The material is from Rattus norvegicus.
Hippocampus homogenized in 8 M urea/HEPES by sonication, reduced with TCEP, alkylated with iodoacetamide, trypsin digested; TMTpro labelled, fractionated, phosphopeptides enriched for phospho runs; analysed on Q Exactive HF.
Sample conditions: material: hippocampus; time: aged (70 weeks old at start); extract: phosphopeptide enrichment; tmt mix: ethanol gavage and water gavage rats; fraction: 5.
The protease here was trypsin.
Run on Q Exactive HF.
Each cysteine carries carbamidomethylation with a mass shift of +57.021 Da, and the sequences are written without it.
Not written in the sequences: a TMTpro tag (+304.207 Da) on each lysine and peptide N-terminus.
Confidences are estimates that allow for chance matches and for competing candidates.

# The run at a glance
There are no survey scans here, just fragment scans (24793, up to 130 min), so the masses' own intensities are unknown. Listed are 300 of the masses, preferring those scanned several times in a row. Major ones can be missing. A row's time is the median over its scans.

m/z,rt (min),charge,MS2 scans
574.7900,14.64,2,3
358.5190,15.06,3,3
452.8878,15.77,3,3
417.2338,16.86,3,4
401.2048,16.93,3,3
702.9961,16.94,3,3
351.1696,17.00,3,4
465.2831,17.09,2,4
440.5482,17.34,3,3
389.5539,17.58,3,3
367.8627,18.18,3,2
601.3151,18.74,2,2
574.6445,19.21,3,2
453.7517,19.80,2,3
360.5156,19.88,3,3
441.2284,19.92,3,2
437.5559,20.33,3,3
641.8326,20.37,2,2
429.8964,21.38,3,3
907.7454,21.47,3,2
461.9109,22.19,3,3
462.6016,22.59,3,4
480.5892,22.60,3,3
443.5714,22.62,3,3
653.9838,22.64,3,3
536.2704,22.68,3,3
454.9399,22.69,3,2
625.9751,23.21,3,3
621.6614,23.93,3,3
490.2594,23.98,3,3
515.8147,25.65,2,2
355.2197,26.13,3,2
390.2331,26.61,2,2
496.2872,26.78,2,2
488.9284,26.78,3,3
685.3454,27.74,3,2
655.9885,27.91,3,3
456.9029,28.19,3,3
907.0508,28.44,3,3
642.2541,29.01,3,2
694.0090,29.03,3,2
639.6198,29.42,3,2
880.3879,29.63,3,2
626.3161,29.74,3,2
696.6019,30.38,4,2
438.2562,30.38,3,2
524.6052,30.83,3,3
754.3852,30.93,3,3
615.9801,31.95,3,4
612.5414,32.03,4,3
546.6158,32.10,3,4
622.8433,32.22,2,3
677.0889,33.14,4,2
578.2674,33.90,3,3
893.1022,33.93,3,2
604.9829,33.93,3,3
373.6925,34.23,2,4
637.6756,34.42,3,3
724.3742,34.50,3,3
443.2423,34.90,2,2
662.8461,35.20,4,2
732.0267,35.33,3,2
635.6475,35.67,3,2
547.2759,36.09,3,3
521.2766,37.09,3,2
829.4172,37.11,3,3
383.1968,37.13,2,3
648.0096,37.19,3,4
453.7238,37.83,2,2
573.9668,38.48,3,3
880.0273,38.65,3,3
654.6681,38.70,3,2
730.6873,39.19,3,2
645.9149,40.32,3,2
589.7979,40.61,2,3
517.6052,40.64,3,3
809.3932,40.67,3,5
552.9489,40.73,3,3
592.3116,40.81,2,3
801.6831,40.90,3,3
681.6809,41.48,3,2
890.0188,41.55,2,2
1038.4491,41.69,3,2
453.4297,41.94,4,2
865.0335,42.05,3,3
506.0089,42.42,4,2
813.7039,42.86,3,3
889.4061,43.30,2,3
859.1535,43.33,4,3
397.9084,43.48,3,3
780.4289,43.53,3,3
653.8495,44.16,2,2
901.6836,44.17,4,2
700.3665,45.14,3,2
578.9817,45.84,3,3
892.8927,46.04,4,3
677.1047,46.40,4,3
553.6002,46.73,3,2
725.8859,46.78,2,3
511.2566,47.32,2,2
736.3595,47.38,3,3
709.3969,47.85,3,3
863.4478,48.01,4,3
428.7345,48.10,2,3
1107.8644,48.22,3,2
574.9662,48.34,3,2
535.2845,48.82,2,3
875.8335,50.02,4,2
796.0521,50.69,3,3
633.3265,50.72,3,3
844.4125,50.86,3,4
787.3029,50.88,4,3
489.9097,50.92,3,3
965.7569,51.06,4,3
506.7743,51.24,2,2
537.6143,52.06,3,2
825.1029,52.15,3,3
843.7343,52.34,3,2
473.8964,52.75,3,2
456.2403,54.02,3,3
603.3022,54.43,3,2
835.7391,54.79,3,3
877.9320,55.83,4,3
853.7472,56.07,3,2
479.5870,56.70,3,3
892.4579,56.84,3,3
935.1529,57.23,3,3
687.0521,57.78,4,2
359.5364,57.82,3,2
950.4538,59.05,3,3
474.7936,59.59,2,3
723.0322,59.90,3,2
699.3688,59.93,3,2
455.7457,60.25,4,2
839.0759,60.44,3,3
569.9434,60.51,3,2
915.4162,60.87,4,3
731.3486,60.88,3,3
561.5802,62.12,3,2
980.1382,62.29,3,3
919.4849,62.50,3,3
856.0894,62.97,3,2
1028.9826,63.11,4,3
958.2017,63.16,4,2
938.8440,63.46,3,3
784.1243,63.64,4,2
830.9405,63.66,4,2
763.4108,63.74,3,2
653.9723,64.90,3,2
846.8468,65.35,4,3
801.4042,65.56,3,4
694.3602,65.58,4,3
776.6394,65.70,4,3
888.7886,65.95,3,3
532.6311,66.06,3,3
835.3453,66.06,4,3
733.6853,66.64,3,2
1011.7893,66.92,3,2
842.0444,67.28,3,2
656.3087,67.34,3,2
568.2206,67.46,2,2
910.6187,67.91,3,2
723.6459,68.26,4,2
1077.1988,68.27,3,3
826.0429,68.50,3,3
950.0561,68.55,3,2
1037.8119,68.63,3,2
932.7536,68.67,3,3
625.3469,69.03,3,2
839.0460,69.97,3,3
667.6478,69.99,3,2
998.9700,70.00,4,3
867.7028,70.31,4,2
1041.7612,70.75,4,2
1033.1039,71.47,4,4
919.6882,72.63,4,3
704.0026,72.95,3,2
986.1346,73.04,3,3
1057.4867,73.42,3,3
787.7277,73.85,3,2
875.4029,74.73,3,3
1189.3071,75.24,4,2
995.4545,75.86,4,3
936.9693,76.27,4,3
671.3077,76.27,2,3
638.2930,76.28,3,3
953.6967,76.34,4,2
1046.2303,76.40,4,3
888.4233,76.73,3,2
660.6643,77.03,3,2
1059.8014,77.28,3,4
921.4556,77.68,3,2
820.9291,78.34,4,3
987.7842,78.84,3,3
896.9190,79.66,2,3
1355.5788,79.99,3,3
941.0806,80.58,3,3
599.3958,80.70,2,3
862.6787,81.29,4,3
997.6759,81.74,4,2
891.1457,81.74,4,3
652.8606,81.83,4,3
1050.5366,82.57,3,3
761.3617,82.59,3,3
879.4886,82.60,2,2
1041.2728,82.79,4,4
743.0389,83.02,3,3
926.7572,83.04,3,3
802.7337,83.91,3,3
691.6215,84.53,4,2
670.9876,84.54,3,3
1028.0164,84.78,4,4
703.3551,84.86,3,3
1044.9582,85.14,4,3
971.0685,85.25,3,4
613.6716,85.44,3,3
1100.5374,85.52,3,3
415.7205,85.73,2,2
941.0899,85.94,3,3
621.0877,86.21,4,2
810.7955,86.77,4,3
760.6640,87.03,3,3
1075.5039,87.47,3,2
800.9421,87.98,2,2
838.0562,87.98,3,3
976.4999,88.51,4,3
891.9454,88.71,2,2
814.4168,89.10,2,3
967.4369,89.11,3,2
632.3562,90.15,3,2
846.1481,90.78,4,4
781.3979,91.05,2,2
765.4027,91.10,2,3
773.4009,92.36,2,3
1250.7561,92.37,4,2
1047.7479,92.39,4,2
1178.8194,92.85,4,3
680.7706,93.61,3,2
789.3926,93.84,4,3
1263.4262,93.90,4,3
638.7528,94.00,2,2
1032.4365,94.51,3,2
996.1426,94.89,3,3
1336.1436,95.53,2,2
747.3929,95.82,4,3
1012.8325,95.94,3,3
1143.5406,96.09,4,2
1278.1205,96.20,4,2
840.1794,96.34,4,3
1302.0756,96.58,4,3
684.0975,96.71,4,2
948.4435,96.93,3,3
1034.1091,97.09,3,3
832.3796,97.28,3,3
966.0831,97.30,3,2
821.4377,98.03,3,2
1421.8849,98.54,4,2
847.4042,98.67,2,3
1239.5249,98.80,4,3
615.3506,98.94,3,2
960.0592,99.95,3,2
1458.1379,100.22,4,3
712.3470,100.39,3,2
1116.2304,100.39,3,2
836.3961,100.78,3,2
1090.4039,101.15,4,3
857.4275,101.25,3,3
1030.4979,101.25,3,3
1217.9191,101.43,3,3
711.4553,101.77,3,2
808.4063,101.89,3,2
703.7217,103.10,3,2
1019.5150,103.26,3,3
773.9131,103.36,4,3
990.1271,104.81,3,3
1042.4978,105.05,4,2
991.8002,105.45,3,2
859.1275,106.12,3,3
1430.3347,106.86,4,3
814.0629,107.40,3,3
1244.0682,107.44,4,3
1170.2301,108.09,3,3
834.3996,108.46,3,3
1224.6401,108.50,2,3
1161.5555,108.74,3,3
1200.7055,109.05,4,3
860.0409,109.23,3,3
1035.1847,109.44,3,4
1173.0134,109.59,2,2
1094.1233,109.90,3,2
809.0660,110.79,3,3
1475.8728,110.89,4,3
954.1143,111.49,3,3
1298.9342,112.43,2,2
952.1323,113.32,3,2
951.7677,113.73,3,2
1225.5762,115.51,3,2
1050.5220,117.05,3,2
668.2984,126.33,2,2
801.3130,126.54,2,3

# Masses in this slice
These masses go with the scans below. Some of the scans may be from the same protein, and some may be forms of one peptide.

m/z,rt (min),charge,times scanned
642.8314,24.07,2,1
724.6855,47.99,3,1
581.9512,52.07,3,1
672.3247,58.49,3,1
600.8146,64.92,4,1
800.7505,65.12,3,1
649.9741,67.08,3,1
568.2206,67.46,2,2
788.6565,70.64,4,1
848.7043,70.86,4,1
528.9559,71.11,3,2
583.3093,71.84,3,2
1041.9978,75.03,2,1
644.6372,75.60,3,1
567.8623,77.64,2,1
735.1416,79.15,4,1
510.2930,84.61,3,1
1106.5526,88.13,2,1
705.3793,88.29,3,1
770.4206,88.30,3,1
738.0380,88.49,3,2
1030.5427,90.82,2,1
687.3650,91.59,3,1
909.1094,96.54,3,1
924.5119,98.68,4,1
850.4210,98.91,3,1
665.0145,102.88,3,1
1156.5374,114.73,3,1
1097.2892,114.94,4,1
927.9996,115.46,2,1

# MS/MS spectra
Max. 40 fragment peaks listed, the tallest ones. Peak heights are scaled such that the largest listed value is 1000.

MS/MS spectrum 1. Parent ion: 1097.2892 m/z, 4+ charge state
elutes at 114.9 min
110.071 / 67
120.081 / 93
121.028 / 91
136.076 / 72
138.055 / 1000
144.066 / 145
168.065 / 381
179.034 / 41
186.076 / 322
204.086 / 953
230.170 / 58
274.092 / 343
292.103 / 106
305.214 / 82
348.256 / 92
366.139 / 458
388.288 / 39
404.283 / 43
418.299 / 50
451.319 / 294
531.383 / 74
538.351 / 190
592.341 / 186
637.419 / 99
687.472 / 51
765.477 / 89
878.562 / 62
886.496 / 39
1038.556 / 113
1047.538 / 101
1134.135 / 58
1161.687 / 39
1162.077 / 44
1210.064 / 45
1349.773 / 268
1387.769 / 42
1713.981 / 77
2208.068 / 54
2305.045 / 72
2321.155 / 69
Explained peaks: y1 (451.32), y2 (538.35), y3 (637.42), y4 (765.48), y5 (878.56), y9 (1349.77), y13 (1713.98), b18²⁺ (1210.06), b3-H3PO4 (592.34), b17-H3PO4 (2208.07), b18-H3PO4 (2321.16), imm H (110.07), imm F (120.08), imm Y (136.08), tag ion (305.21)
Proposed peptide: FAS(ph)PPSLPDMQHIQEENLSS(ph)PPLGPPNYLQVSK (confidence 0.70); FAS(ph)PPSLPDMQHIQEENLS(ph)SPPLGPPNYLQVSK (confidence 0.15)
From: non-specific serine/threonine protein kinase (Ulk2, A0A8I6ALB0)

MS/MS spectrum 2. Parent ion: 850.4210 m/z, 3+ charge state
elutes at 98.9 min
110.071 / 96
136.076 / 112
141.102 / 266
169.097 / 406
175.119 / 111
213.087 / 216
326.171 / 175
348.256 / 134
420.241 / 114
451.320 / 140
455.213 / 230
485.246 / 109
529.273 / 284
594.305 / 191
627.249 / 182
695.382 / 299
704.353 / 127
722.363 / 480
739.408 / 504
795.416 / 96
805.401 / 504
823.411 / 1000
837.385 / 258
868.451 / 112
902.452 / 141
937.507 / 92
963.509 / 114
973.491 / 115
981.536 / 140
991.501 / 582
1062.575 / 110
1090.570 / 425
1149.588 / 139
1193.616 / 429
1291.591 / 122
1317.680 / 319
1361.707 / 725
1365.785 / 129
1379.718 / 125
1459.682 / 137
Explained peaks: y1 (175.12), y5 (627.25), y7 (837.39), y11 (1291.59), y13 (1459.68), b1 (420.24), b3 (594.31), b4 (722.36), b5 (823.41), b7 (991.50), b8 (1090.57), y5-H3PO4 (529.27), y7-H3PO4 (739.41), y8-H3PO4 (868.45), y9-H3PO4 (981.54), y11-H3PO4 (1193.62), y13-H3PO4 (1361.71), b4-H2O (704.35), b5-H2O (805.40), b6-H2O (902.45), b7-H2O (973.49), a5 (795.42), a7 (963.51), a8 (1062.58), internal PA-CO (141.10), internal PA (169.10), internal PD (213.09), internal PDL (326.17), internal PDLE (455.21)
Proposed peptide: DSSQTPAVPAPDLEPIPSTS(ph)R (confidence 0.45); DSSQTPAVPAPDLEPIPS(ph)TSR (confidence 0.35); DSSQTPAVPAPDLEPIPST(ph)SR (confidence 0.20)
From: Multiple PDZ domain protein (Mpdz, O55164)

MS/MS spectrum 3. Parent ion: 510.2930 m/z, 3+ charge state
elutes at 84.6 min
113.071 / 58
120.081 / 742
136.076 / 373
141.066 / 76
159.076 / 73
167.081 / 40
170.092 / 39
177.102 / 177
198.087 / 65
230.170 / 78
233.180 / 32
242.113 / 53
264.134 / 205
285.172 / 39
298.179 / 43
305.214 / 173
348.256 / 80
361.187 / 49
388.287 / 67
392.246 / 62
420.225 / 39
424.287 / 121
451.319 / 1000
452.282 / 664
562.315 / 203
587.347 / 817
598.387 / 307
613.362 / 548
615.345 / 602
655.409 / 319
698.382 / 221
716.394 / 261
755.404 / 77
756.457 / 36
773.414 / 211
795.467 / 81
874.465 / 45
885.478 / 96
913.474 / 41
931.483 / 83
Explained peaks: y1 (451.32), y2 (598.39), y3 (655.41), y4 (756.46), b1 (452.28), b2 (615.35), b3 (716.39), b4 (773.41), b5 (874.47), b6 (931.48), y5-H2O (795.47), b3-H2O (698.38), b4-H2O (755.40), b6-H2O (913.47), a1 (424.29), a2 (587.35), internal TG-H2O (141.07), internal TG (159.08), imm F (120.08), imm Y (136.08), tag ion (305.21)
Proposed peptide: FYTGTGFK (confidence 0.99)
From: V-type proton ATPase 116 kDa subunit a 1 (Atp6v0a1, P25286)

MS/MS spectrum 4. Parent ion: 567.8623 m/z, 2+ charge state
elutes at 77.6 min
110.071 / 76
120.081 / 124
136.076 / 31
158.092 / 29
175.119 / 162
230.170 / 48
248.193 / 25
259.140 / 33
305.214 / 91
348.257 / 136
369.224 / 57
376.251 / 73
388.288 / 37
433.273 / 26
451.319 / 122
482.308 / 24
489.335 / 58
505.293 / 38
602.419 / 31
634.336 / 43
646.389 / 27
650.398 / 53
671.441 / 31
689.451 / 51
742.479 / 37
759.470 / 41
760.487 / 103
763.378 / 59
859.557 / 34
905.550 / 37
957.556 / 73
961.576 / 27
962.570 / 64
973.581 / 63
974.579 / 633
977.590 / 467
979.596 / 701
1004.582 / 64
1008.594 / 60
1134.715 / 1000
Explained peaks: y1 (175.12), y6 (646.39), y7 (759.47), b1 (376.25), b2 (489.34), b3 (602.42), b4 (689.45), b5 (760.49), b6 (859.56), y1-NH3 (158.09), y2-NH3 (259.14), b4-H2O (671.44), b5-H2O (742.48), a1 (348.26), parent (1134.72), tag ion (305.21)
Proposed peptide: ALLSAVTR (confidence 0.99)
From: Catenin alpha-2 (Ctnna2, A0ABK0LFY4)

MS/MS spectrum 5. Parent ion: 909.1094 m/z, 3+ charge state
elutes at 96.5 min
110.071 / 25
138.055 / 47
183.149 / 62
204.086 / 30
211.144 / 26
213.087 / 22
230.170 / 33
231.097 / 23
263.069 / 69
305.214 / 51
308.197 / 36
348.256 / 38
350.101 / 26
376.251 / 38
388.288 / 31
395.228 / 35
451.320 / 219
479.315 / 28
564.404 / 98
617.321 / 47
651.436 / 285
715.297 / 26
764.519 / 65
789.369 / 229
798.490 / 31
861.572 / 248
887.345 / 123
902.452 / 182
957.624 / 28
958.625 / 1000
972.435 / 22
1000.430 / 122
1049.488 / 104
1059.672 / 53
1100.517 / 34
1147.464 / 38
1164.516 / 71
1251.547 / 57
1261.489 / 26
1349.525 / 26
Explained peaks: y1 (451.32), y2 (564.40), y3 (651.44), y4 (764.52), y5 (861.57), y6 (958.63), y7 (1059.67), b1 (376.25), b4 (715.30), b6 (887.35), b7 (1000.43), b8 (1147.46), b10 (1349.53), b4-H3PO4 (617.32), b6-H3PO4 (789.37), b7-H3PO4 (902.45), b8-H3PO4 (1049.49), b9-H3PO4 (1164.52), b10-H3PO4 (1251.55), a1 (348.26), a7 (972.44), internal PI-CO (183.15), internal PI (211.14), internal TE-H2O (213.09), internal TE (231.10), internal M(ox)D (263.07), internal PPI (308.20), internal M(ox)DS (350.10), internal PPIS (395.23), tag ion (305.21)
Proposed peptide: AGS(ph)DGDIM(ox)DSSTETPPISIK (confidence 0.99)
From: Capping protein regulator and myosin 1 linker 2 (Carmil2, A0A8I6AF10)

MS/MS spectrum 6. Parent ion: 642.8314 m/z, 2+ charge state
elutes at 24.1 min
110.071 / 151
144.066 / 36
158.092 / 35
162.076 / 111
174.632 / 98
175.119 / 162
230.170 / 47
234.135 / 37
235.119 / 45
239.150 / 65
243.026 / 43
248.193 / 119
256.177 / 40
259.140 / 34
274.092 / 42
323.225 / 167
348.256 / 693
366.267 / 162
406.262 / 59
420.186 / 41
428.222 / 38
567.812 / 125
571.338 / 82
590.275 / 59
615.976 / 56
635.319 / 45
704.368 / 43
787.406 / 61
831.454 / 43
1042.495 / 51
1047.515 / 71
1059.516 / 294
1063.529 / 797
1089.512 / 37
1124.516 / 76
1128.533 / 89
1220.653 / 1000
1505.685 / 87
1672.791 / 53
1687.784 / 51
Explained peaks: y1 (175.12), y7 (704.37), y1-NH3 (158.09), y2-NH3 (259.14), y8-CH4SO (787.41), b6-CH4SO (831.45), a1 (406.26)
Proposed peptide: EM(ox)ASGVNTR (confidence 0.60)
From: V-type proton ATPase 116 kDa subunit a 1 (Atp6v0a1, P25286), if the peptide is right

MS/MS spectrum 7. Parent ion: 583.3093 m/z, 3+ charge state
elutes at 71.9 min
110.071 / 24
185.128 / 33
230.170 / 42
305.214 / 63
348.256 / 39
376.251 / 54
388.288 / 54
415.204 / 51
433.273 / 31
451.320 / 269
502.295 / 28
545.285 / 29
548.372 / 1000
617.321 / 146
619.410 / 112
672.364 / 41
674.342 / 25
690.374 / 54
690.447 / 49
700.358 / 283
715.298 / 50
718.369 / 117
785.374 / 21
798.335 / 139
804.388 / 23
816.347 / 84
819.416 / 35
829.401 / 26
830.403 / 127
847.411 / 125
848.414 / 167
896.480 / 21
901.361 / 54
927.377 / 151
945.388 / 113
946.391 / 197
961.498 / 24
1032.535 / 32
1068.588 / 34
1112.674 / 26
Explained peaks: y1 (451.32), y2 (548.37), y3 (619.41), y4 (690.45), b1 (376.25), b2 (433.27), b4 (715.30), b5 (816.35), b6 (945.39), b3-H3PO4 (502.30), b4-H3PO4 (617.32), b5-H3PO4 (718.37), b5-H2O (798.34), b6-H3PO4 (847.41), b6-H2O (927.38), a1 (348.26), internal LA (185.13), tag ion (305.21)
Proposed peptide: AGS(ph)DTELAAPK (confidence 0.99)
From: Fatty acid synthase (Fasn, P12785)

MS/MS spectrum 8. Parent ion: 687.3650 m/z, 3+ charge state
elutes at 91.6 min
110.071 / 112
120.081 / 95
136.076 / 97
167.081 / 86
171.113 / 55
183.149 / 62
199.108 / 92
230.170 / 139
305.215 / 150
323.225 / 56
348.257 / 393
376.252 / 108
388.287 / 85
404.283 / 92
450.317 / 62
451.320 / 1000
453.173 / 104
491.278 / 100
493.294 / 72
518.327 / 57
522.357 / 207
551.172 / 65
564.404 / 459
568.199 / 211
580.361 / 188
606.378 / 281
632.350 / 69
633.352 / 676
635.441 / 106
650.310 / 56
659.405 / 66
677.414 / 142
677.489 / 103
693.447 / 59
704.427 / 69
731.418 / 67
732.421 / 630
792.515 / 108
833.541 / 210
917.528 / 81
Explained peaks: y1 (451.32), y2 (580.36), y3 (693.45), b2 (493.29), b3 (606.38), b6 (917.53), tag ion (305.22)
Proposed peptide: STLPVDEGS(ph)PLEK (confidence 0.99)
From: Microtubule-associated protein 4 (Map4, Q5M7W5)

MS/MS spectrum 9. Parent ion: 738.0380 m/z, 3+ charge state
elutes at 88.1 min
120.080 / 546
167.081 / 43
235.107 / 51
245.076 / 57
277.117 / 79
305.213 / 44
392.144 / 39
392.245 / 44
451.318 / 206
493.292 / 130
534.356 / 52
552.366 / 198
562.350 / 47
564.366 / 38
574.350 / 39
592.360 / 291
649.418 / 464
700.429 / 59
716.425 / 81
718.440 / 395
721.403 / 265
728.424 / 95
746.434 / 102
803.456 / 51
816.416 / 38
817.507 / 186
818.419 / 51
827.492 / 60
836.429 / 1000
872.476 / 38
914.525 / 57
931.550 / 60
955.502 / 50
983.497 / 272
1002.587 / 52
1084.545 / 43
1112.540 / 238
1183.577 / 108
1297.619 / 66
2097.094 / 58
Explained peaks: y1 (451.32), y2 (552.37), y3 (649.42), y4 (816.42), b1 (392.25), b2 (493.29), b3 (592.36), b4 (721.40), b5 (836.43), b6 (983.50), b7 (1112.54), b8 (1183.58), b9 (1297.62), y2-H2O (534.36), y4-H3PO4 (718.44), y5-H3PO4 (817.51), y6-H3PO4 (931.55), y7-H3PO4 (1002.59), b3-H2O (574.35), b5-H2O (818.42), a3 (564.37), a6 (955.50), a7 (1084.55), internal ED (245.08), internal FE (277.12), internal EDF (392.14), imm F (120.08), tag ion (305.21)
Proposed peptide: STVEDFEANVS(ph)PTK (confidence 0.99)
From: Family with sequence similarity 171, member B (Fam171b, D3ZTG3)

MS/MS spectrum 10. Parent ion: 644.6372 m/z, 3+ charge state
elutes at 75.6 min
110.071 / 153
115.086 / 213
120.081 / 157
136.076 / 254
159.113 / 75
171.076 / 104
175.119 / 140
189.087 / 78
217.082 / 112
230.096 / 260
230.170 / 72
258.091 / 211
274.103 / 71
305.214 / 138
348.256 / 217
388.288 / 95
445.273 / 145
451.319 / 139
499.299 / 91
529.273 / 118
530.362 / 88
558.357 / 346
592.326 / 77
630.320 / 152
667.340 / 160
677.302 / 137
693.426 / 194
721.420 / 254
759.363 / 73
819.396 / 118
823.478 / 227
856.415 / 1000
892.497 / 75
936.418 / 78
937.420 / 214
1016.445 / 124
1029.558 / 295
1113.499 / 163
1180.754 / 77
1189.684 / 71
Explained peaks: y1 (175.12), y4 (529.27), y5 (630.32), y6 (759.36), y7 (856.42), y8 (1016.45), y9 (1113.50), b4 (819.40), b2-H3PO4 (445.27), b3-H3PO4 (558.36), b4-H3PO4 (721.42), a1 (348.26), internal PC-CO (230.10), internal PC (258.09), imm Y (136.08), tag ion (305.21)
Proposed peptide: AS(ph)LYPCPETPQER (confidence 0.99)
From: V-type proton ATPase 116 kDa subunit a 1 (Atp6v0a1, P25286)

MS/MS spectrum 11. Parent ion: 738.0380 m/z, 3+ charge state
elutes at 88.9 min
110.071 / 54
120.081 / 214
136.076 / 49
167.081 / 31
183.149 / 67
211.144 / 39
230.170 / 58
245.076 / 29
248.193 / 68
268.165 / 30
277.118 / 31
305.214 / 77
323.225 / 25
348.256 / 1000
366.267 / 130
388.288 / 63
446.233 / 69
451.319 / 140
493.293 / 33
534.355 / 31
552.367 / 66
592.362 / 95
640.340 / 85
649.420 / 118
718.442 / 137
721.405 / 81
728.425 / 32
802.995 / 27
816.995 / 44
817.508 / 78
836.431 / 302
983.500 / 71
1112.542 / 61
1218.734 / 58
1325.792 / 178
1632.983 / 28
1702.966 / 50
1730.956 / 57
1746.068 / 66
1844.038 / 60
Same precursor as scan 9. Shared peaks include scan 9's b3, b4, b5, b6, b7, y1, y2 and y3.
Explained peaks: y1 (451.32), y2 (552.37), y3 (649.42), b2 (493.29), b3 (592.36), b4 (721.41), b5 (836.43), b6 (983.50), b7 (1112.54), y2-H2O (534.36), y4-H3PO4 (718.44), y5-H3PO4 (817.51), imm F (120.08), tag ion (305.21)
Proposed peptide: STVEDFEANVS(ph)PTK (confidence 0.99)
From: Family with sequence similarity 171, member B (Fam171b, D3ZTG3)

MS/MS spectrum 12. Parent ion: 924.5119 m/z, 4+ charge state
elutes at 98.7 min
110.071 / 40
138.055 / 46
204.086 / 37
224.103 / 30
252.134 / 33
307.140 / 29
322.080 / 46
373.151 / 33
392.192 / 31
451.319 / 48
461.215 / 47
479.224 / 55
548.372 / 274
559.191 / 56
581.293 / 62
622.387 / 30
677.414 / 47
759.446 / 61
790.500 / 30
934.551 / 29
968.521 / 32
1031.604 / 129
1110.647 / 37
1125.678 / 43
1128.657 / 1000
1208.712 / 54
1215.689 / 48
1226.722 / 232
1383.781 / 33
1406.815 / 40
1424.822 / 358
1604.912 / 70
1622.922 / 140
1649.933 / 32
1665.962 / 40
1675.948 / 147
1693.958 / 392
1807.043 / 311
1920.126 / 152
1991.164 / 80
Explained peaks: y1 (451.32), y2 (548.37), y3 (677.41), y4 (790.50), y6 (934.55), y7 (1031.60), y8 (1128.66), y9 (1215.69), y11 (1383.78), b5 (1125.68), b6 (1226.72), b8 (1424.82), b10 (1622.92), b11 (1693.96), b12 (1807.04), b13 (1920.13), b14 (1991.16), y8-H2O (1110.65), b6-H2O (1208.71), b8-H2O (1406.82), b10-H2O (1604.91), b11-H2O (1675.95), a11 (1665.96), internal PPG (252.13), internal PGS(ph) (322.08), internal PPGSLE (581.29)
Proposed peptide: KADTTTPTPTAILAPGS(ph)PASPPGSLEPK (confidence 0.99)
From: Bromodomain-containing protein 2 (Brd2, Q6MGA9)

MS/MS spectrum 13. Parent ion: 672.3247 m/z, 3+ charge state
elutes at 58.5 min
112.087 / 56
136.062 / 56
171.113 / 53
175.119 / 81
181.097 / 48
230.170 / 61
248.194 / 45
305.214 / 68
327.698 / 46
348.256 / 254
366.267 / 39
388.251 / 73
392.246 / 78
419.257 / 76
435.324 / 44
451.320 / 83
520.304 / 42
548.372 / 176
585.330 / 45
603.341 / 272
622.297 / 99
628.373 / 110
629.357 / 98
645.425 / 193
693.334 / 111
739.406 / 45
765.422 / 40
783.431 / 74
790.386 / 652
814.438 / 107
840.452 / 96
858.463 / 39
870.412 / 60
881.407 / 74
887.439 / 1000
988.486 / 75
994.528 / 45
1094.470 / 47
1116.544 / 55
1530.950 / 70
Explained peaks: y1 (175.12), y6 (622.30), y7 (693.33), y8 (790.39), y9 (887.44), y10 (988.49), y12 (1116.54), b1 (419.26), b2 (520.30), y9-NH3 (870.41), b3-H3PO4 (603.34), b5-H2O (881.41), b6-H3PO4 (858.46), imm R-NH3 (112.09), tag ion (305.21)
Proposed peptide: NTT(ph)PTGATPPAGMASTR (confidence 0.95)
From: Microtubule-associated protein 4 (Map4, Q5M7W5)

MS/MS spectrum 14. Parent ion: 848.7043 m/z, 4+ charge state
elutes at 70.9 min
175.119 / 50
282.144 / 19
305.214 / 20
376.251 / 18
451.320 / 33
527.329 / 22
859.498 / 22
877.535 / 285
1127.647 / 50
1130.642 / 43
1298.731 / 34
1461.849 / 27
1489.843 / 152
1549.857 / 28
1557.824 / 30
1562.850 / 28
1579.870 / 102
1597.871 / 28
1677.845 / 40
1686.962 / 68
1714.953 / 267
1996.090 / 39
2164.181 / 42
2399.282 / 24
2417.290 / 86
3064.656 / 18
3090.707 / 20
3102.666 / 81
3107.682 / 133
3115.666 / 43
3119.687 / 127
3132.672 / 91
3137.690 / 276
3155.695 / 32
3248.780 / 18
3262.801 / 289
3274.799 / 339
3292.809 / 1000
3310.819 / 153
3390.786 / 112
Explained peaks: y1 (175.12), y5 (527.33), y8 (877.54), y16 (1677.85), b1 (376.25), b9 (1127.65), b13 (1489.84), b15 (1714.95), b18 (1996.09), b20 (2164.18), y11-H3PO4 (1130.64), y13-H3PO4 (1298.73), y16-H3PO4 (1579.87), b6-NH3 (859.50), b23-H3PO4 (2417.29), b30-H3PO4 (3119.69), a13 (1461.85), a15 (1686.96), internal PPS (282.14), tag ion (305.21)
Proposed peptide: AATATRPPGPPPAPQPPSPAPSS(ph)PPRPALAR (confidence 0.75); AATATRPPGPPPAPQPPSPAPS(ph)SPPRPALAR (confidence 0.15)
From: AKT1 substrate 1 (Proline-rich) (Predicted), isoform CRA_e (Akt1s1_predicted, A6JAT0)

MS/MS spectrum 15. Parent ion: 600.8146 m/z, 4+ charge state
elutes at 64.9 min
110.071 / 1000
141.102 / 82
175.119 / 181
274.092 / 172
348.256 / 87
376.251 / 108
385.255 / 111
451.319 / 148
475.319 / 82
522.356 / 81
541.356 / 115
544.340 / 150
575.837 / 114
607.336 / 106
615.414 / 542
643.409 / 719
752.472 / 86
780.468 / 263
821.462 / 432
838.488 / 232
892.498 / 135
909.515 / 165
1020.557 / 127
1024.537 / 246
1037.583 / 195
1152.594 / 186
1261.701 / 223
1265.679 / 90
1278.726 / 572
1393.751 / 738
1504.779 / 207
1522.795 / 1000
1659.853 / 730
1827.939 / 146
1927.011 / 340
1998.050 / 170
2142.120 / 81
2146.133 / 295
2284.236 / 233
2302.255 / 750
Explained peaks: y1 (175.12), y3 (385.26), y4 (541.36), y7 (838.49), y9 (1037.58), y10²⁺ (575.84), y11 (1278.73), y12 (1393.75), y13 (1522.80), y14 (1659.85), b1 (376.25), b2 (475.32), y7-NH3 (821.46), y8-NH3 (892.50), y9-NH3 (1020.56), y11-NH3 (1261.70), y13-H2O (1504.78), y16-H3PO4 (1827.94), y17-H3PO4 (1927.01), b3-H3PO4 (544.34), b4-H3PO4 (643.41), b5-H3PO4 (780.47), b7-H3PO4 (1024.54), b8-H3PO4 (1152.59), b9-H3PO4 (1265.68), a1 (348.26), imm H (110.07)
Proposed peptide: AVS(ph)VHEDQLQAPAERPLR (confidence 0.99)
From: Capping protein regulator and myosin 1 linker 2 (Carmil2, A0A8I6AF10)

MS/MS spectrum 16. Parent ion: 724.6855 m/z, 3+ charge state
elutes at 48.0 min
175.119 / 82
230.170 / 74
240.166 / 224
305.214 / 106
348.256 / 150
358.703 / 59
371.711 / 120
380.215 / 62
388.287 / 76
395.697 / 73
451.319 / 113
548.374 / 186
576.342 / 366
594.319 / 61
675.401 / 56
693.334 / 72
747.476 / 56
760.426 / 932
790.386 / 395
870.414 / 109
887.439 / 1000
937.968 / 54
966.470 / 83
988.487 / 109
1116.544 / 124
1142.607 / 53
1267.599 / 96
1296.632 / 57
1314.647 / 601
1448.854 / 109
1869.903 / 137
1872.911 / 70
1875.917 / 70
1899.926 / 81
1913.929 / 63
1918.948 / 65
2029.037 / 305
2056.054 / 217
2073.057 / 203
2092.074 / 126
Relative to scan 13, the neutral mass is about 157.08 Da heavier. Recurring here: scan 13's y1, y7, y8, y9, y10 and y12. Moved by the same mass: scan 13's b1 to 576.34 (b2 here).
Explained peaks: y1 (175.12), y7 (693.33), y8 (790.39), y8²⁺ (395.70), y9 (887.44), y10 (988.49), y12 (1116.54), y14 (1314.65), b2 (576.34), y9-NH3 (870.41), y14-H2O (1296.63), b4-H3PO4 (760.43), b9-H2O (1267.60), b9-H3PO4²⁺ (594.32), tag ion (305.21)
Proposed peptide: RN(deam)T(ph)TPTGATPPAGMASTR (confidence 0.90)
From: Microtubule-associated protein 4 (Map4, Q5M7W5)

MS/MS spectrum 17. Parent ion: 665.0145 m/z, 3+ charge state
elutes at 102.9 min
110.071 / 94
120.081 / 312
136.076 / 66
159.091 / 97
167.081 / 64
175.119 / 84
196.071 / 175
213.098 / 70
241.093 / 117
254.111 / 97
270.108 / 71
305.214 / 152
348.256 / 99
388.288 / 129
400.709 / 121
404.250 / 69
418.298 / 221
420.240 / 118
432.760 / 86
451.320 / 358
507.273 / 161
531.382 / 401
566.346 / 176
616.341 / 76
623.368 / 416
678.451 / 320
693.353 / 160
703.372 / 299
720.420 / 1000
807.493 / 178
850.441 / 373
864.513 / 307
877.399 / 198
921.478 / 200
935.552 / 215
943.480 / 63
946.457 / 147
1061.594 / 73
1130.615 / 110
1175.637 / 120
Explained peaks: y1 (451.32), y2 (566.35), y3 (623.37), y4 (720.42), b1 (418.30), b2 (531.38), b3 (678.45), b4 (807.49), b5 (864.51), b6 (935.55), b8-H3PO4 (1061.59), b9-H3PO4 (1175.64), internal PGD (270.11), imm F (120.08), tag ion (305.21)
Proposed peptide: LLFEGAGS(ph)NPGDK (confidence 0.99)
From: V-type proton ATPase subunit (Atp6v0d1, Q5M7T6)

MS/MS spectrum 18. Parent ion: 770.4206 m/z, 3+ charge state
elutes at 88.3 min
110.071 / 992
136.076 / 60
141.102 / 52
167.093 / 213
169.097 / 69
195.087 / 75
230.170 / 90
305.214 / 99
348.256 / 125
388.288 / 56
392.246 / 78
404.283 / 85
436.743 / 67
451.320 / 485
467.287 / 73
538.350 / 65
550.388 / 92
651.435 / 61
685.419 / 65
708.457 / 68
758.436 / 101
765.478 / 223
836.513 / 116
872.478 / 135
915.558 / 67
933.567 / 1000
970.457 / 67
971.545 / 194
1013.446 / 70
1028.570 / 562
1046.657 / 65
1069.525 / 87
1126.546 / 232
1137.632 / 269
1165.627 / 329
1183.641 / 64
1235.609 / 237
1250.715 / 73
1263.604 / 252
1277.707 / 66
Explained peaks: y1 (451.32), y2 (550.39), y3 (651.44), y4 (708.46), y5 (765.48), y6 (836.51), y7 (933.57), y7²⁺ (467.29), y8 (1046.66), b1 (404.28), b6 (970.46), b7 (1069.53), b8 (1126.55), b9 (1263.60), y7-H2O (915.56), b5-H3PO4 (758.44), b6-H3PO4 (872.48), b7-H3PO4 (971.55), b8-H3PO4 (1028.57), b9-H3PO4 (1165.63), a9 (1235.61), internal PA-CO (141.10), internal GH-CO (167.09), internal PA (169.10), internal GH (195.09), imm H (110.07), tag ion (305.21)
Proposed peptide: VGS(ph)LDNVGHLPAGGTVK (confidence 0.99)
From: Microtubule-associated protein 4 (Map4, Q5M7W5)

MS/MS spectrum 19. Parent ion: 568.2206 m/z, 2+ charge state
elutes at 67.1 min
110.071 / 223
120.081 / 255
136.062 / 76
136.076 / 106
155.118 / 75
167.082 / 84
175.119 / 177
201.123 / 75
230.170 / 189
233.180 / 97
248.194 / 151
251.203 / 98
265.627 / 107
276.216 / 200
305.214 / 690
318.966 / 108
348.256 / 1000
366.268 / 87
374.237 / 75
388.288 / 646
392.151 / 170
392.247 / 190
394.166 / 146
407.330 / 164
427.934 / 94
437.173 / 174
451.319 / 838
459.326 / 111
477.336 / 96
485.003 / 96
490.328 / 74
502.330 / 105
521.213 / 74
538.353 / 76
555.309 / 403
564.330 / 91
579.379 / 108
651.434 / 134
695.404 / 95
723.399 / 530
Explained peaks: none
Proposed peptide: unidentified

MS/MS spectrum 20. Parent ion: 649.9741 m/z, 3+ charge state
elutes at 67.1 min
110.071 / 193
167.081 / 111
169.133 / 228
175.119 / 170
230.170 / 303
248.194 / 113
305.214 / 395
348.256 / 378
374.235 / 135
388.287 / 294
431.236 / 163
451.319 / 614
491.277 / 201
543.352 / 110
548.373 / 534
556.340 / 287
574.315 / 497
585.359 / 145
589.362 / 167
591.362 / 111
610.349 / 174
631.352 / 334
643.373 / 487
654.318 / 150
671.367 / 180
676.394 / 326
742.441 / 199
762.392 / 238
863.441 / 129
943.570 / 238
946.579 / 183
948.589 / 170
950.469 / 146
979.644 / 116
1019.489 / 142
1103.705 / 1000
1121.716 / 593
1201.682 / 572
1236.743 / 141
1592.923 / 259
Explained peaks: y1 (175.12), y4 (431.24), y6 (631.35), b2 (491.28), b3-H3PO4 (574.32), b4-H3PO4 (671.37), tag ion (305.21)
Proposed peptide: GET(ph)PVNSTM(ox)SIGQAR (confidence 0.80); GETPVNS(ph)TM(ox)SIGQAR (confidence 0.05)
From: Guanine nucleotide-binding protein subunit gamma (Gng3, A6HZV1)

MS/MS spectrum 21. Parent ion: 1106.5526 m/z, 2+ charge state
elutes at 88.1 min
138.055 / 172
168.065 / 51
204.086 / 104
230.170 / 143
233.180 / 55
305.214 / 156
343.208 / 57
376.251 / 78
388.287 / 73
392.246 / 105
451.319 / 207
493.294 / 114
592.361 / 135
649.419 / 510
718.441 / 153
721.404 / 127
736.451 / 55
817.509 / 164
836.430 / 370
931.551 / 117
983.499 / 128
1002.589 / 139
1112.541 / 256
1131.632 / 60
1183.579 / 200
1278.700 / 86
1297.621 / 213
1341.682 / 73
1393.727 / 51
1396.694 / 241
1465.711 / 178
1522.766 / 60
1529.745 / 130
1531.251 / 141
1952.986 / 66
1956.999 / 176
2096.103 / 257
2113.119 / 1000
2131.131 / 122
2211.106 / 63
The same neutral mass as scan 9, at another charge and at about the same time. Recurring here: scan 9's b4, b5, b6, b7, b8, b9, y1 and y3.
Explained peaks: y1 (451.32), y3 (649.42), b1 (392.25), b2 (493.29), b3 (592.36), b4 (721.40), b5 (836.43), b6 (983.50), b7 (1112.54), b8 (1183.58), b9 (1297.62), b10 (1396.69), y4-H3PO4 (718.44), y5-H3PO4 (817.51), y6-H3PO4 (931.55), y7-H3PO4 (1002.59), y8-H3PO4 (1131.63), y9-H3PO4 (1278.70), y10-H3PO4 (1393.73), y11-H3PO4 (1522.77), b11-H3PO4 (1465.71), tag ion (305.21)
Proposed peptide: STVEDFEANVS(ph)PTK (confidence 0.99)
From: Family with sequence similarity 171, member B (Fam171b, D3ZTG3)

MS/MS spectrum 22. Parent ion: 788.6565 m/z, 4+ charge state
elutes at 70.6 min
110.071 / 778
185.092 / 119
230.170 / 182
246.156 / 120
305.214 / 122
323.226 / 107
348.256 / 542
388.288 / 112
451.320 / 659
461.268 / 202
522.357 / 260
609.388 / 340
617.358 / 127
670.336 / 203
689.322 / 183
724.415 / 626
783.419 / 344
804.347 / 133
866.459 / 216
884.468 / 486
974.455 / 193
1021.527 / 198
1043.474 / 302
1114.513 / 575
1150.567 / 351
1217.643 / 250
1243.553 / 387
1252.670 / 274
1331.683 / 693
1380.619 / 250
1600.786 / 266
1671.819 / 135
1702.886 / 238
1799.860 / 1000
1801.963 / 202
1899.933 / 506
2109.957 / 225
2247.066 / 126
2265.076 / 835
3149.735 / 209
Explained peaks: y1 (451.32), y2 (522.36), y3 (609.39), y4 (724.42), y10 (1252.67), b5 (1217.64), b6 (1331.68), b9 (1600.79), b10 (1671.82), b12 (1899.93), b2-H3PO4 (461.27), b6-H3PO4²⁺ (617.36), b11-H3PO4 (1702.89), b12-H3PO4 (1801.96), tag ion (305.21)
Proposed peptide: SS(ph)PKENPGDAEVPSSSGIDSAK (confidence 0.90); S(ph)SPKENPGDAEVPSSSGIDSAK (confidence 0.10)
From: General transcription factor IIIC subunit 3 (Gtf3c3, D4A7Q9)

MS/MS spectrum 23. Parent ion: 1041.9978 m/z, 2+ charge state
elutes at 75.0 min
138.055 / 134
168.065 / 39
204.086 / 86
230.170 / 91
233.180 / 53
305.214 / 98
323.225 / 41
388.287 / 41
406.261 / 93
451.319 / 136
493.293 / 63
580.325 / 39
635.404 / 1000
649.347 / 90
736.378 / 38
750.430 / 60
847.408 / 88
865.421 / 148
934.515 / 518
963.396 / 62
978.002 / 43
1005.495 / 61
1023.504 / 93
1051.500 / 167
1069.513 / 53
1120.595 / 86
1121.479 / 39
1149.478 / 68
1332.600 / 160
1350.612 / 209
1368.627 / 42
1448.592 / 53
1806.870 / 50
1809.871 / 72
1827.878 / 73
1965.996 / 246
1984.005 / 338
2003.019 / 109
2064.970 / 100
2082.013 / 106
Explained peaks: y1 (451.32), y3 (635.40), y4 (750.43), y6 (934.52), y7 (1120.60), b1 (406.26), b2 (493.29), b3 (580.33), b6 (963.40), b7 (1149.48), b10 (1448.59), b4-H3PO4 (649.35), b5-H3PO4 (736.38), b6-H3PO4 (865.42), b7-H3PO4 (1051.50), b10-H3PO4 (1350.61), a7 (1121.48), tag ion (305.21)
Proposed peptide: TSSS(ph)SEWPSDPSK (confidence 0.65); TSSSS(ph)EWPSDPSK (confidence 0.25); TSS(ph)SSEWPSDPSK (confidence 0.10)
From: TIAM Rac1 associated GEF 2 (Tiam2, D3ZMS5)

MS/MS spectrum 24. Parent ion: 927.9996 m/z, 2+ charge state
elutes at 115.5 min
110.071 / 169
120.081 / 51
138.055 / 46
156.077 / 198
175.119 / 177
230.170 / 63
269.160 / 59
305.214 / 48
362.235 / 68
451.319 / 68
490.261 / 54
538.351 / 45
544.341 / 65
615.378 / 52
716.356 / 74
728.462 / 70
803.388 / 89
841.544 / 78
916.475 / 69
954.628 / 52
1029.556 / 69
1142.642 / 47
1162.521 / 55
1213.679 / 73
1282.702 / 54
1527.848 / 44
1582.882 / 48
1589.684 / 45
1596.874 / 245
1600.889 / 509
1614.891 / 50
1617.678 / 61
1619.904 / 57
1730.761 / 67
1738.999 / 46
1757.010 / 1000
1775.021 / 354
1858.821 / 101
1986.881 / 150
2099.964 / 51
Explained peaks: y1 (175.12), y4 (490.26), y6 (716.36), y7 (803.39), y8 (916.48), y9 (1029.56), y10 (1142.64), y11 (1213.68), b1 (362.24), y12-H3PO4 (1282.70), b3-H3PO4 (544.34), b4-H3PO4 (615.38), b5-H3PO4 (728.46), b6-H3PO4 (841.54), b7-H3PO4 (954.63), tag ion (305.21)
Proposed peptide: GIS(ph)ALLLSPEVTDR (confidence 0.99)
From: Sodium/calcium exchanger 3 (Slc8a3, P70549)

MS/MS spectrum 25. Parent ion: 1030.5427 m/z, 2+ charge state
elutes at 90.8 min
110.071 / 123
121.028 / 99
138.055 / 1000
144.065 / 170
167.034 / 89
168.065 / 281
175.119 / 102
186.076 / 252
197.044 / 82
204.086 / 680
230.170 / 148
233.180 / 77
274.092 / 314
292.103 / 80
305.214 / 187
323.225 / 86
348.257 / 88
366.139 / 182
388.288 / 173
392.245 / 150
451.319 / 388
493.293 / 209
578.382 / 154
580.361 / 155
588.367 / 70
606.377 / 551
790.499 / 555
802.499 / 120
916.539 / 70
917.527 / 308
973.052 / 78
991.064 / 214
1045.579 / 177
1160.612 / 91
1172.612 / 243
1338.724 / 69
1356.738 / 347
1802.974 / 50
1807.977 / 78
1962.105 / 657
Same neutral mass as scan 8, in a different charge state. Shared peaks include that scan's b2, b3, b6, y1 and y2.
Explained peaks: y1 (451.32), y2 (580.36), y4 (790.50), b1 (392.25), b2 (493.29), b3 (606.38), b5 (802.50), b6 (917.53), y6-H3PO4 (916.54), y7-H3PO4 (1045.58), y8-H3PO4 (1160.61), y10-H3PO4 (1356.74), b3-H2O (588.37), b9-H3PO4 (1172.61), a3 (578.38), tag ion (305.21)
Proposed peptide: STLPVDEGS(ph)PLEK (confidence 0.99)
From: Microtubule-associated protein 4 (Map4, Q5M7W5)

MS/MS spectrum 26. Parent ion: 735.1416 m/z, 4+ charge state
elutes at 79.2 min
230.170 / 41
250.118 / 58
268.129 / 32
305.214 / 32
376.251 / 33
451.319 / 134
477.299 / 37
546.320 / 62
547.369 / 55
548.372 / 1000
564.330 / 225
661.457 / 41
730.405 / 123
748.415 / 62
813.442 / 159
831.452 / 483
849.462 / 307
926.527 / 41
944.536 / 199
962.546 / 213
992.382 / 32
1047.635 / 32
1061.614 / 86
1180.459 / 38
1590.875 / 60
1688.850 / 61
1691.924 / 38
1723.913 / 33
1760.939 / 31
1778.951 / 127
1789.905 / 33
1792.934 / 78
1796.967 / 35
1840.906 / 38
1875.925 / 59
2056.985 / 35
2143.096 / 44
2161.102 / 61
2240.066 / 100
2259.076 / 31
Explained peaks: y1 (451.32), y2 (548.37), y3 (661.46), y7 (1047.64), y13 (1688.85), y14 (1789.91), b1 (376.25), b2 (477.30), b3 (564.33), b5 (748.42), b6 (849.46), b7 (962.55), b8 (1061.61), b15 (1723.91), y13-H3PO4 (1590.88), y14-H3PO4 (1691.92), y15-H3PO4 (1778.95), b3-H2O (546.32), b5-H2O (730.41), b6-H2O (831.45), b7-H2O (944.54), b16-H3PO4 (1792.93), b18-H2O (2056.99), b20-H2O (2259.08), tag ion (305.21)
Proposed peptide: ATSPSTLVSTGSSSRS(ph)PSTTLPK (confidence 0.80); ATSPSTLVSTGS(ph)SSRSPSTTLPK (confidence 0.05); ATSPSTLVSTGSSS(ph)RSPSTTLPK (confidence 0.05); ATSPSTLVSTGSS(ph)SRSPSTTLPK (confidence 0.05)
From: Microtubule-associated protein 4 (Map4, Q5M7W5)

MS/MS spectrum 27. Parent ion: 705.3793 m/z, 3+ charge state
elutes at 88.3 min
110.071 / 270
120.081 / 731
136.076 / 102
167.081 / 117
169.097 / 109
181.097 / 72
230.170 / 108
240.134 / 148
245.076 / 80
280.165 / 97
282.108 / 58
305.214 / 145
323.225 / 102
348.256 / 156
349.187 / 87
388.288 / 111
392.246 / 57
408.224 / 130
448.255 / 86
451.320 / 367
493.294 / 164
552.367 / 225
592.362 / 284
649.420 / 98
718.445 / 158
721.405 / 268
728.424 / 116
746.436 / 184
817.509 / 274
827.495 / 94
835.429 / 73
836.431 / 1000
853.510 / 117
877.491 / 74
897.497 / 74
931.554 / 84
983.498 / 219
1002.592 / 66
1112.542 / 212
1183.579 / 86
Compared with scan 21, the neutral mass is about 97.97 Da lighter. The peaks in common include that scan's b3, b4, b5, b6, b7, b8, y1 and y3.
Explained peaks: y1 (451.32), y2 (552.37), y3 (649.42), y4 (718.45), y5 (817.51), y6 (931.55), y7 (1002.59), b1 (392.25), b2 (493.29), b3 (592.36), b4 (721.41), b5 (836.43), b6 (983.50), b7 (1112.54), b8 (1183.58), internal S(-h2o)P (167.08), internal VS(-h2o) (169.10), internal ED (245.08), imm F (120.08), tag ion (305.21)
Proposed peptide: STVEDFEANVS(-h2o)PTK (confidence 0.90)
From: Family with sequence similarity 171, member B (Fam171b, D3ZTG3)

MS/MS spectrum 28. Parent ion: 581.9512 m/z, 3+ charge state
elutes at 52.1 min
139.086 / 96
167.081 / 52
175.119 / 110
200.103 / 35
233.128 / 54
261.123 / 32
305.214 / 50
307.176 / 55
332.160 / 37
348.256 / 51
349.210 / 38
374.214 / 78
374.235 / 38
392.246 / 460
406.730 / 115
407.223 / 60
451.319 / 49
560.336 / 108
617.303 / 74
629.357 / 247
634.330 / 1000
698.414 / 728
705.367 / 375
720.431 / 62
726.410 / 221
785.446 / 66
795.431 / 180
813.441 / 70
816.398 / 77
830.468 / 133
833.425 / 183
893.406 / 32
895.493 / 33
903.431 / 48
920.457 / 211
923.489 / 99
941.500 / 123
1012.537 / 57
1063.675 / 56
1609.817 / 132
Explained peaks: y1 (175.12), y3 (374.21), y5 (634.33), y6 (705.37), y7 (833.43), y8 (920.46), b1 (392.25), b3 (560.34), y5-NH3 (617.30), y7-NH3 (816.40), y8-NH3 (903.43), b4-H3PO4 (629.36), b5-H3PO4 (726.41), b6-H3PO4 (813.44), b6-H2O (893.41), b7-H3PO4 (941.50), b8-H3PO4 (1012.54), internal QA (200.10), internal PY-CO (233.13), internal PY (261.12), internal APY (332.16), tag ion (305.21)
Proposed peptide: SPAS(ph)PSQAPYAQR (confidence 0.99)
From: Cytoplasmic polyadenylation element binding protein 3 (Cpeb3, D4AD99)

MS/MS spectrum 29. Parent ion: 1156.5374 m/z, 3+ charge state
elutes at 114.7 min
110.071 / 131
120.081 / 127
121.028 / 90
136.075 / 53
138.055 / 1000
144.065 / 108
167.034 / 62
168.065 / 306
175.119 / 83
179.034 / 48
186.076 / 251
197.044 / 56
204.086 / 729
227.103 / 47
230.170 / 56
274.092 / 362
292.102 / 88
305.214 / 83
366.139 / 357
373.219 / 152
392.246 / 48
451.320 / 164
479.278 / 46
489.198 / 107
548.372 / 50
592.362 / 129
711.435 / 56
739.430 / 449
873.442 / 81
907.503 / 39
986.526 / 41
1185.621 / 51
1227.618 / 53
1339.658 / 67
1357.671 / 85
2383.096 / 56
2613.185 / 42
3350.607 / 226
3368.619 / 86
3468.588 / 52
Explained peaks: y1 (175.12), y3 (373.22), b1 (392.25), b2 (479.28), b3 (592.36), b4 (739.43), b8 (1227.62), y9-H3PO4 (873.44), y10-H3PO4 (986.53), y12-H3PO4 (1185.62), y14-H3PO4 (1357.67), a4 (711.44), internal PFED (489.20), imm H (110.07), imm F (120.08), tag ion (305.21)
Proposed peptide: SSLFPFEDAFLDDSHGDQALSSGLSS(ph)PTR (confidence 0.55); SSLFPFEDAFLDDSHGDQALSS(ph)GLSSPTR (confidence 0.10); SSLFPFEDAFLDDSHGDQALSSGLS(ph)SPTR (confidence 0.10); SSLFPFEDAFLDDSHGDQALS(ph)SGLSSPTR (confidence 0.10)
From: Cytoplasmic polyadenylation element binding protein 3 (Cpeb3, D4AD99)

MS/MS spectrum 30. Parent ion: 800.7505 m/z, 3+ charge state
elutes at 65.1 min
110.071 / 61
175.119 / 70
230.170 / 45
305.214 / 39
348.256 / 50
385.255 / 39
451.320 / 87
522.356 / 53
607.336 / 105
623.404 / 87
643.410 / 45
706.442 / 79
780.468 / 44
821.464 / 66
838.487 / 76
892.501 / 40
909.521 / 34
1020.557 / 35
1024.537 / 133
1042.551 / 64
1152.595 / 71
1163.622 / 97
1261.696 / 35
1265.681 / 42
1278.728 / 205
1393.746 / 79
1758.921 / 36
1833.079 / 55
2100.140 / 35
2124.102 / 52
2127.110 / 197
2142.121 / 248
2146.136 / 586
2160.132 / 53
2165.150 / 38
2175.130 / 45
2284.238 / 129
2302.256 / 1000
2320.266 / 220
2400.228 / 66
Same neutral mass as scan 15, in a different charge state and at about the same time. The peaks in common include that scan's y1, y3, y7, y11 and y12.
Explained peaks: y1 (175.12), y3 (385.26), y7 (838.49), y8 (909.52), y11 (1278.73), y12 (1393.75), y15 (1758.92), y7-NH3 (821.46), y8-NH3 (892.50), y9-NH3 (1020.56), y11-NH3 (1261.70), b4-H3PO4 (643.41), b5-H3PO4 (780.47), b7-H3PO4 (1024.54), b8-H3PO4 (1152.60), b9-H3PO4 (1265.68), a1 (348.26), parent (2400.23), imm H (110.07), tag ion (305.21)
Proposed peptide: AVS(ph)VHEDQLQAPAERPLR (confidence 0.99)
From: Capping protein regulator and myosin 1 linker 2 (Carmil2, A0A8I6AF10)

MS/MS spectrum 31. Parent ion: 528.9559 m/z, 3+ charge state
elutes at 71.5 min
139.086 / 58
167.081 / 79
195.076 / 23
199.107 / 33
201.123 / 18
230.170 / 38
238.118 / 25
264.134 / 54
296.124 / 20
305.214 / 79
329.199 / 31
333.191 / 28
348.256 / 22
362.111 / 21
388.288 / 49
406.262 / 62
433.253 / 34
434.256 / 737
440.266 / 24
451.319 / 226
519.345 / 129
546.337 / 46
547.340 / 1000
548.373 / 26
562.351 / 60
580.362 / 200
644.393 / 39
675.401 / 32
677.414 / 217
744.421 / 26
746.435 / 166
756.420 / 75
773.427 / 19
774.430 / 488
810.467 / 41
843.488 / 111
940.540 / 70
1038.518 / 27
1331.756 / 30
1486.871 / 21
Explained peaks: y1 (451.32), y2 (580.36), y3 (677.41), y6 (1038.52), b1 (434.26), b2 (547.34), b3 (644.39), y2-H2O (562.35), y4-H3PO4 (746.44), y5-H3PO4 (843.49), y6-H3PO4 (940.54), b5-H3PO4 (810.47), a1 (406.26), a2 (519.35), internal PPS(ph) (362.11), tag ion (305.21)
Proposed peptide: ELPPS(ph)PEK (confidence 0.99)
From: Microtubule-associated protein 4 (Map4, Q5M7W5)

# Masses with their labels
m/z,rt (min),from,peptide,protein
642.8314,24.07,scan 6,EM(ox)ASGVNTR (uncertain),"Atp6v0a1, if the peptide is right"
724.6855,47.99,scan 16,RN(deam)T(ph)TPTGATPPAGMASTR,Map4
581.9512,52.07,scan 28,SPAS(ph)PSQAPYAQR,Cpeb3
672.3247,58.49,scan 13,NTT(ph)PTGATPPAGMASTR,Map4
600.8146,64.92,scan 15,AVS(ph)VHEDQLQAPAERPLR,Carmil2
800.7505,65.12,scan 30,AVS(ph)VHEDQLQAPAERPLR,Carmil2
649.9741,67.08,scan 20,GET(ph)PVNSTM(ox)SIGQAR (site uncertain),Gng3
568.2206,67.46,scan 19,unlabelled,-
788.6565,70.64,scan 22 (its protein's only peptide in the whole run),SS(ph)PKENPGDAEVPSSSGIDSAK (site uncertain),Gtf3c3 (rests on one peptide)
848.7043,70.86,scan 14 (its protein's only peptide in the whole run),AATATRPPGPPPAPQPPSPAPSS(ph)PPRPALAR (site uncertain),"AKT1 substrate 1 (Proline-rich) (Predicted), isoform CRA_e (A6JAT0) (rests on one peptide)"
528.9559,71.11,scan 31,ELPPS(ph)PEK,Map4
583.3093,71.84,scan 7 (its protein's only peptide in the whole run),AGS(ph)DTELAAPK,Fasn (rests on one peptide)
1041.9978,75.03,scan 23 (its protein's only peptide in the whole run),TSSS(ph)SEWPSDPSK (site uncertain),Tiam2 (rests on one peptide)
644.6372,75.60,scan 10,AS(ph)LYPCPETPQER,Atp6v0a1
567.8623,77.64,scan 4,ALLSAVTR,Ctnna2
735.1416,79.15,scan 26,ATSPSTLVSTGSSSRS(ph)PSTTLPK (site uncertain),Map4
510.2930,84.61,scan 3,FYTGTGFK,Atp6v0a1
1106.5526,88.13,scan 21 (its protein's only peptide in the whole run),STVEDFEANVS(ph)PTK,Fam171b (rests on one peptide)
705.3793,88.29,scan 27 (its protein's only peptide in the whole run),STVEDFEANVS(-h2o)PTK,Fam171b (rests on one peptide)
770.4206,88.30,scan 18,VGS(ph)LDNVGHLPAGGTVK,Map4
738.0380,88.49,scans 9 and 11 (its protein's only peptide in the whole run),STVEDFEANVS(ph)PTK,Fam171b (rests on one peptide)
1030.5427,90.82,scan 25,STLPVDEGS(ph)PLEK,Map4
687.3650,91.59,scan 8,STLPVDEGS(ph)PLEK,Map4
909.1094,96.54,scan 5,AGS(ph)DGDIM(ox)DSSTETPPISIK,Carmil2
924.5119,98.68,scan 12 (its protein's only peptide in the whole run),KADTTTPTPTAILAPGS(ph)PASPPGSLEPK,Brd2 (rests on one peptide)
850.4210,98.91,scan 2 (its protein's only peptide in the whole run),DSSQTPAVPAPDLEPIPSTS(ph)R (site uncertain),Mpdz (rests on one peptide)
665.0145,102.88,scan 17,LLFEGAGS(ph)NPGDK,Atp6v0d1
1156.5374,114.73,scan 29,SSLFPFEDAFLDDSHGDQALSSGLSS(ph)PTR (site uncertain),Cpeb3
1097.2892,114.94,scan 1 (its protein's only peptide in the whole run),FAS(ph)PPSLPDMQHIQEENLSS(ph)PPLGPPNYLQVSK (site uncertain),Ulk2 (rests on one peptide)
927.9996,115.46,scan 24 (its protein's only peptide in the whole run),GIS(ph)ALLLSPEVTDR,Slc8a3 (rests on one peptide)

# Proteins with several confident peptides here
- Scans 3 and 10: 2 peptides of V-type proton ATPase 116 kDa subunit a 1 (Atp6v0a1, P25286). These scans cover residues 242-254 and 815-822 of its 838 residues. Scan 6 may belong here too.
- Scans 5, 15 and 30: 2 peptides of Capping protein regulator and myosin 1 linker 2 (Carmil2, A0A8I6AF10). These scans cover residues 1204-1223 and 1320-1337 of its 1395 residues.
- Scans 8, 13, 16, 18, 25, 26 and 31: 6 peptides of Microtubule-associated protein 4 (Map4, Q5M7W5). These scans cover residues 610-622, 664-671, 784-806, 845-862 and 976-992 of its 1057 residues.
- Scans 28 and 29: 2 peptides of Cytoplasmic polyadenylation element binding protein 3 (Cpeb3, D4AD99). These scans cover residues 257-269 and 482-510 of its 779 residues.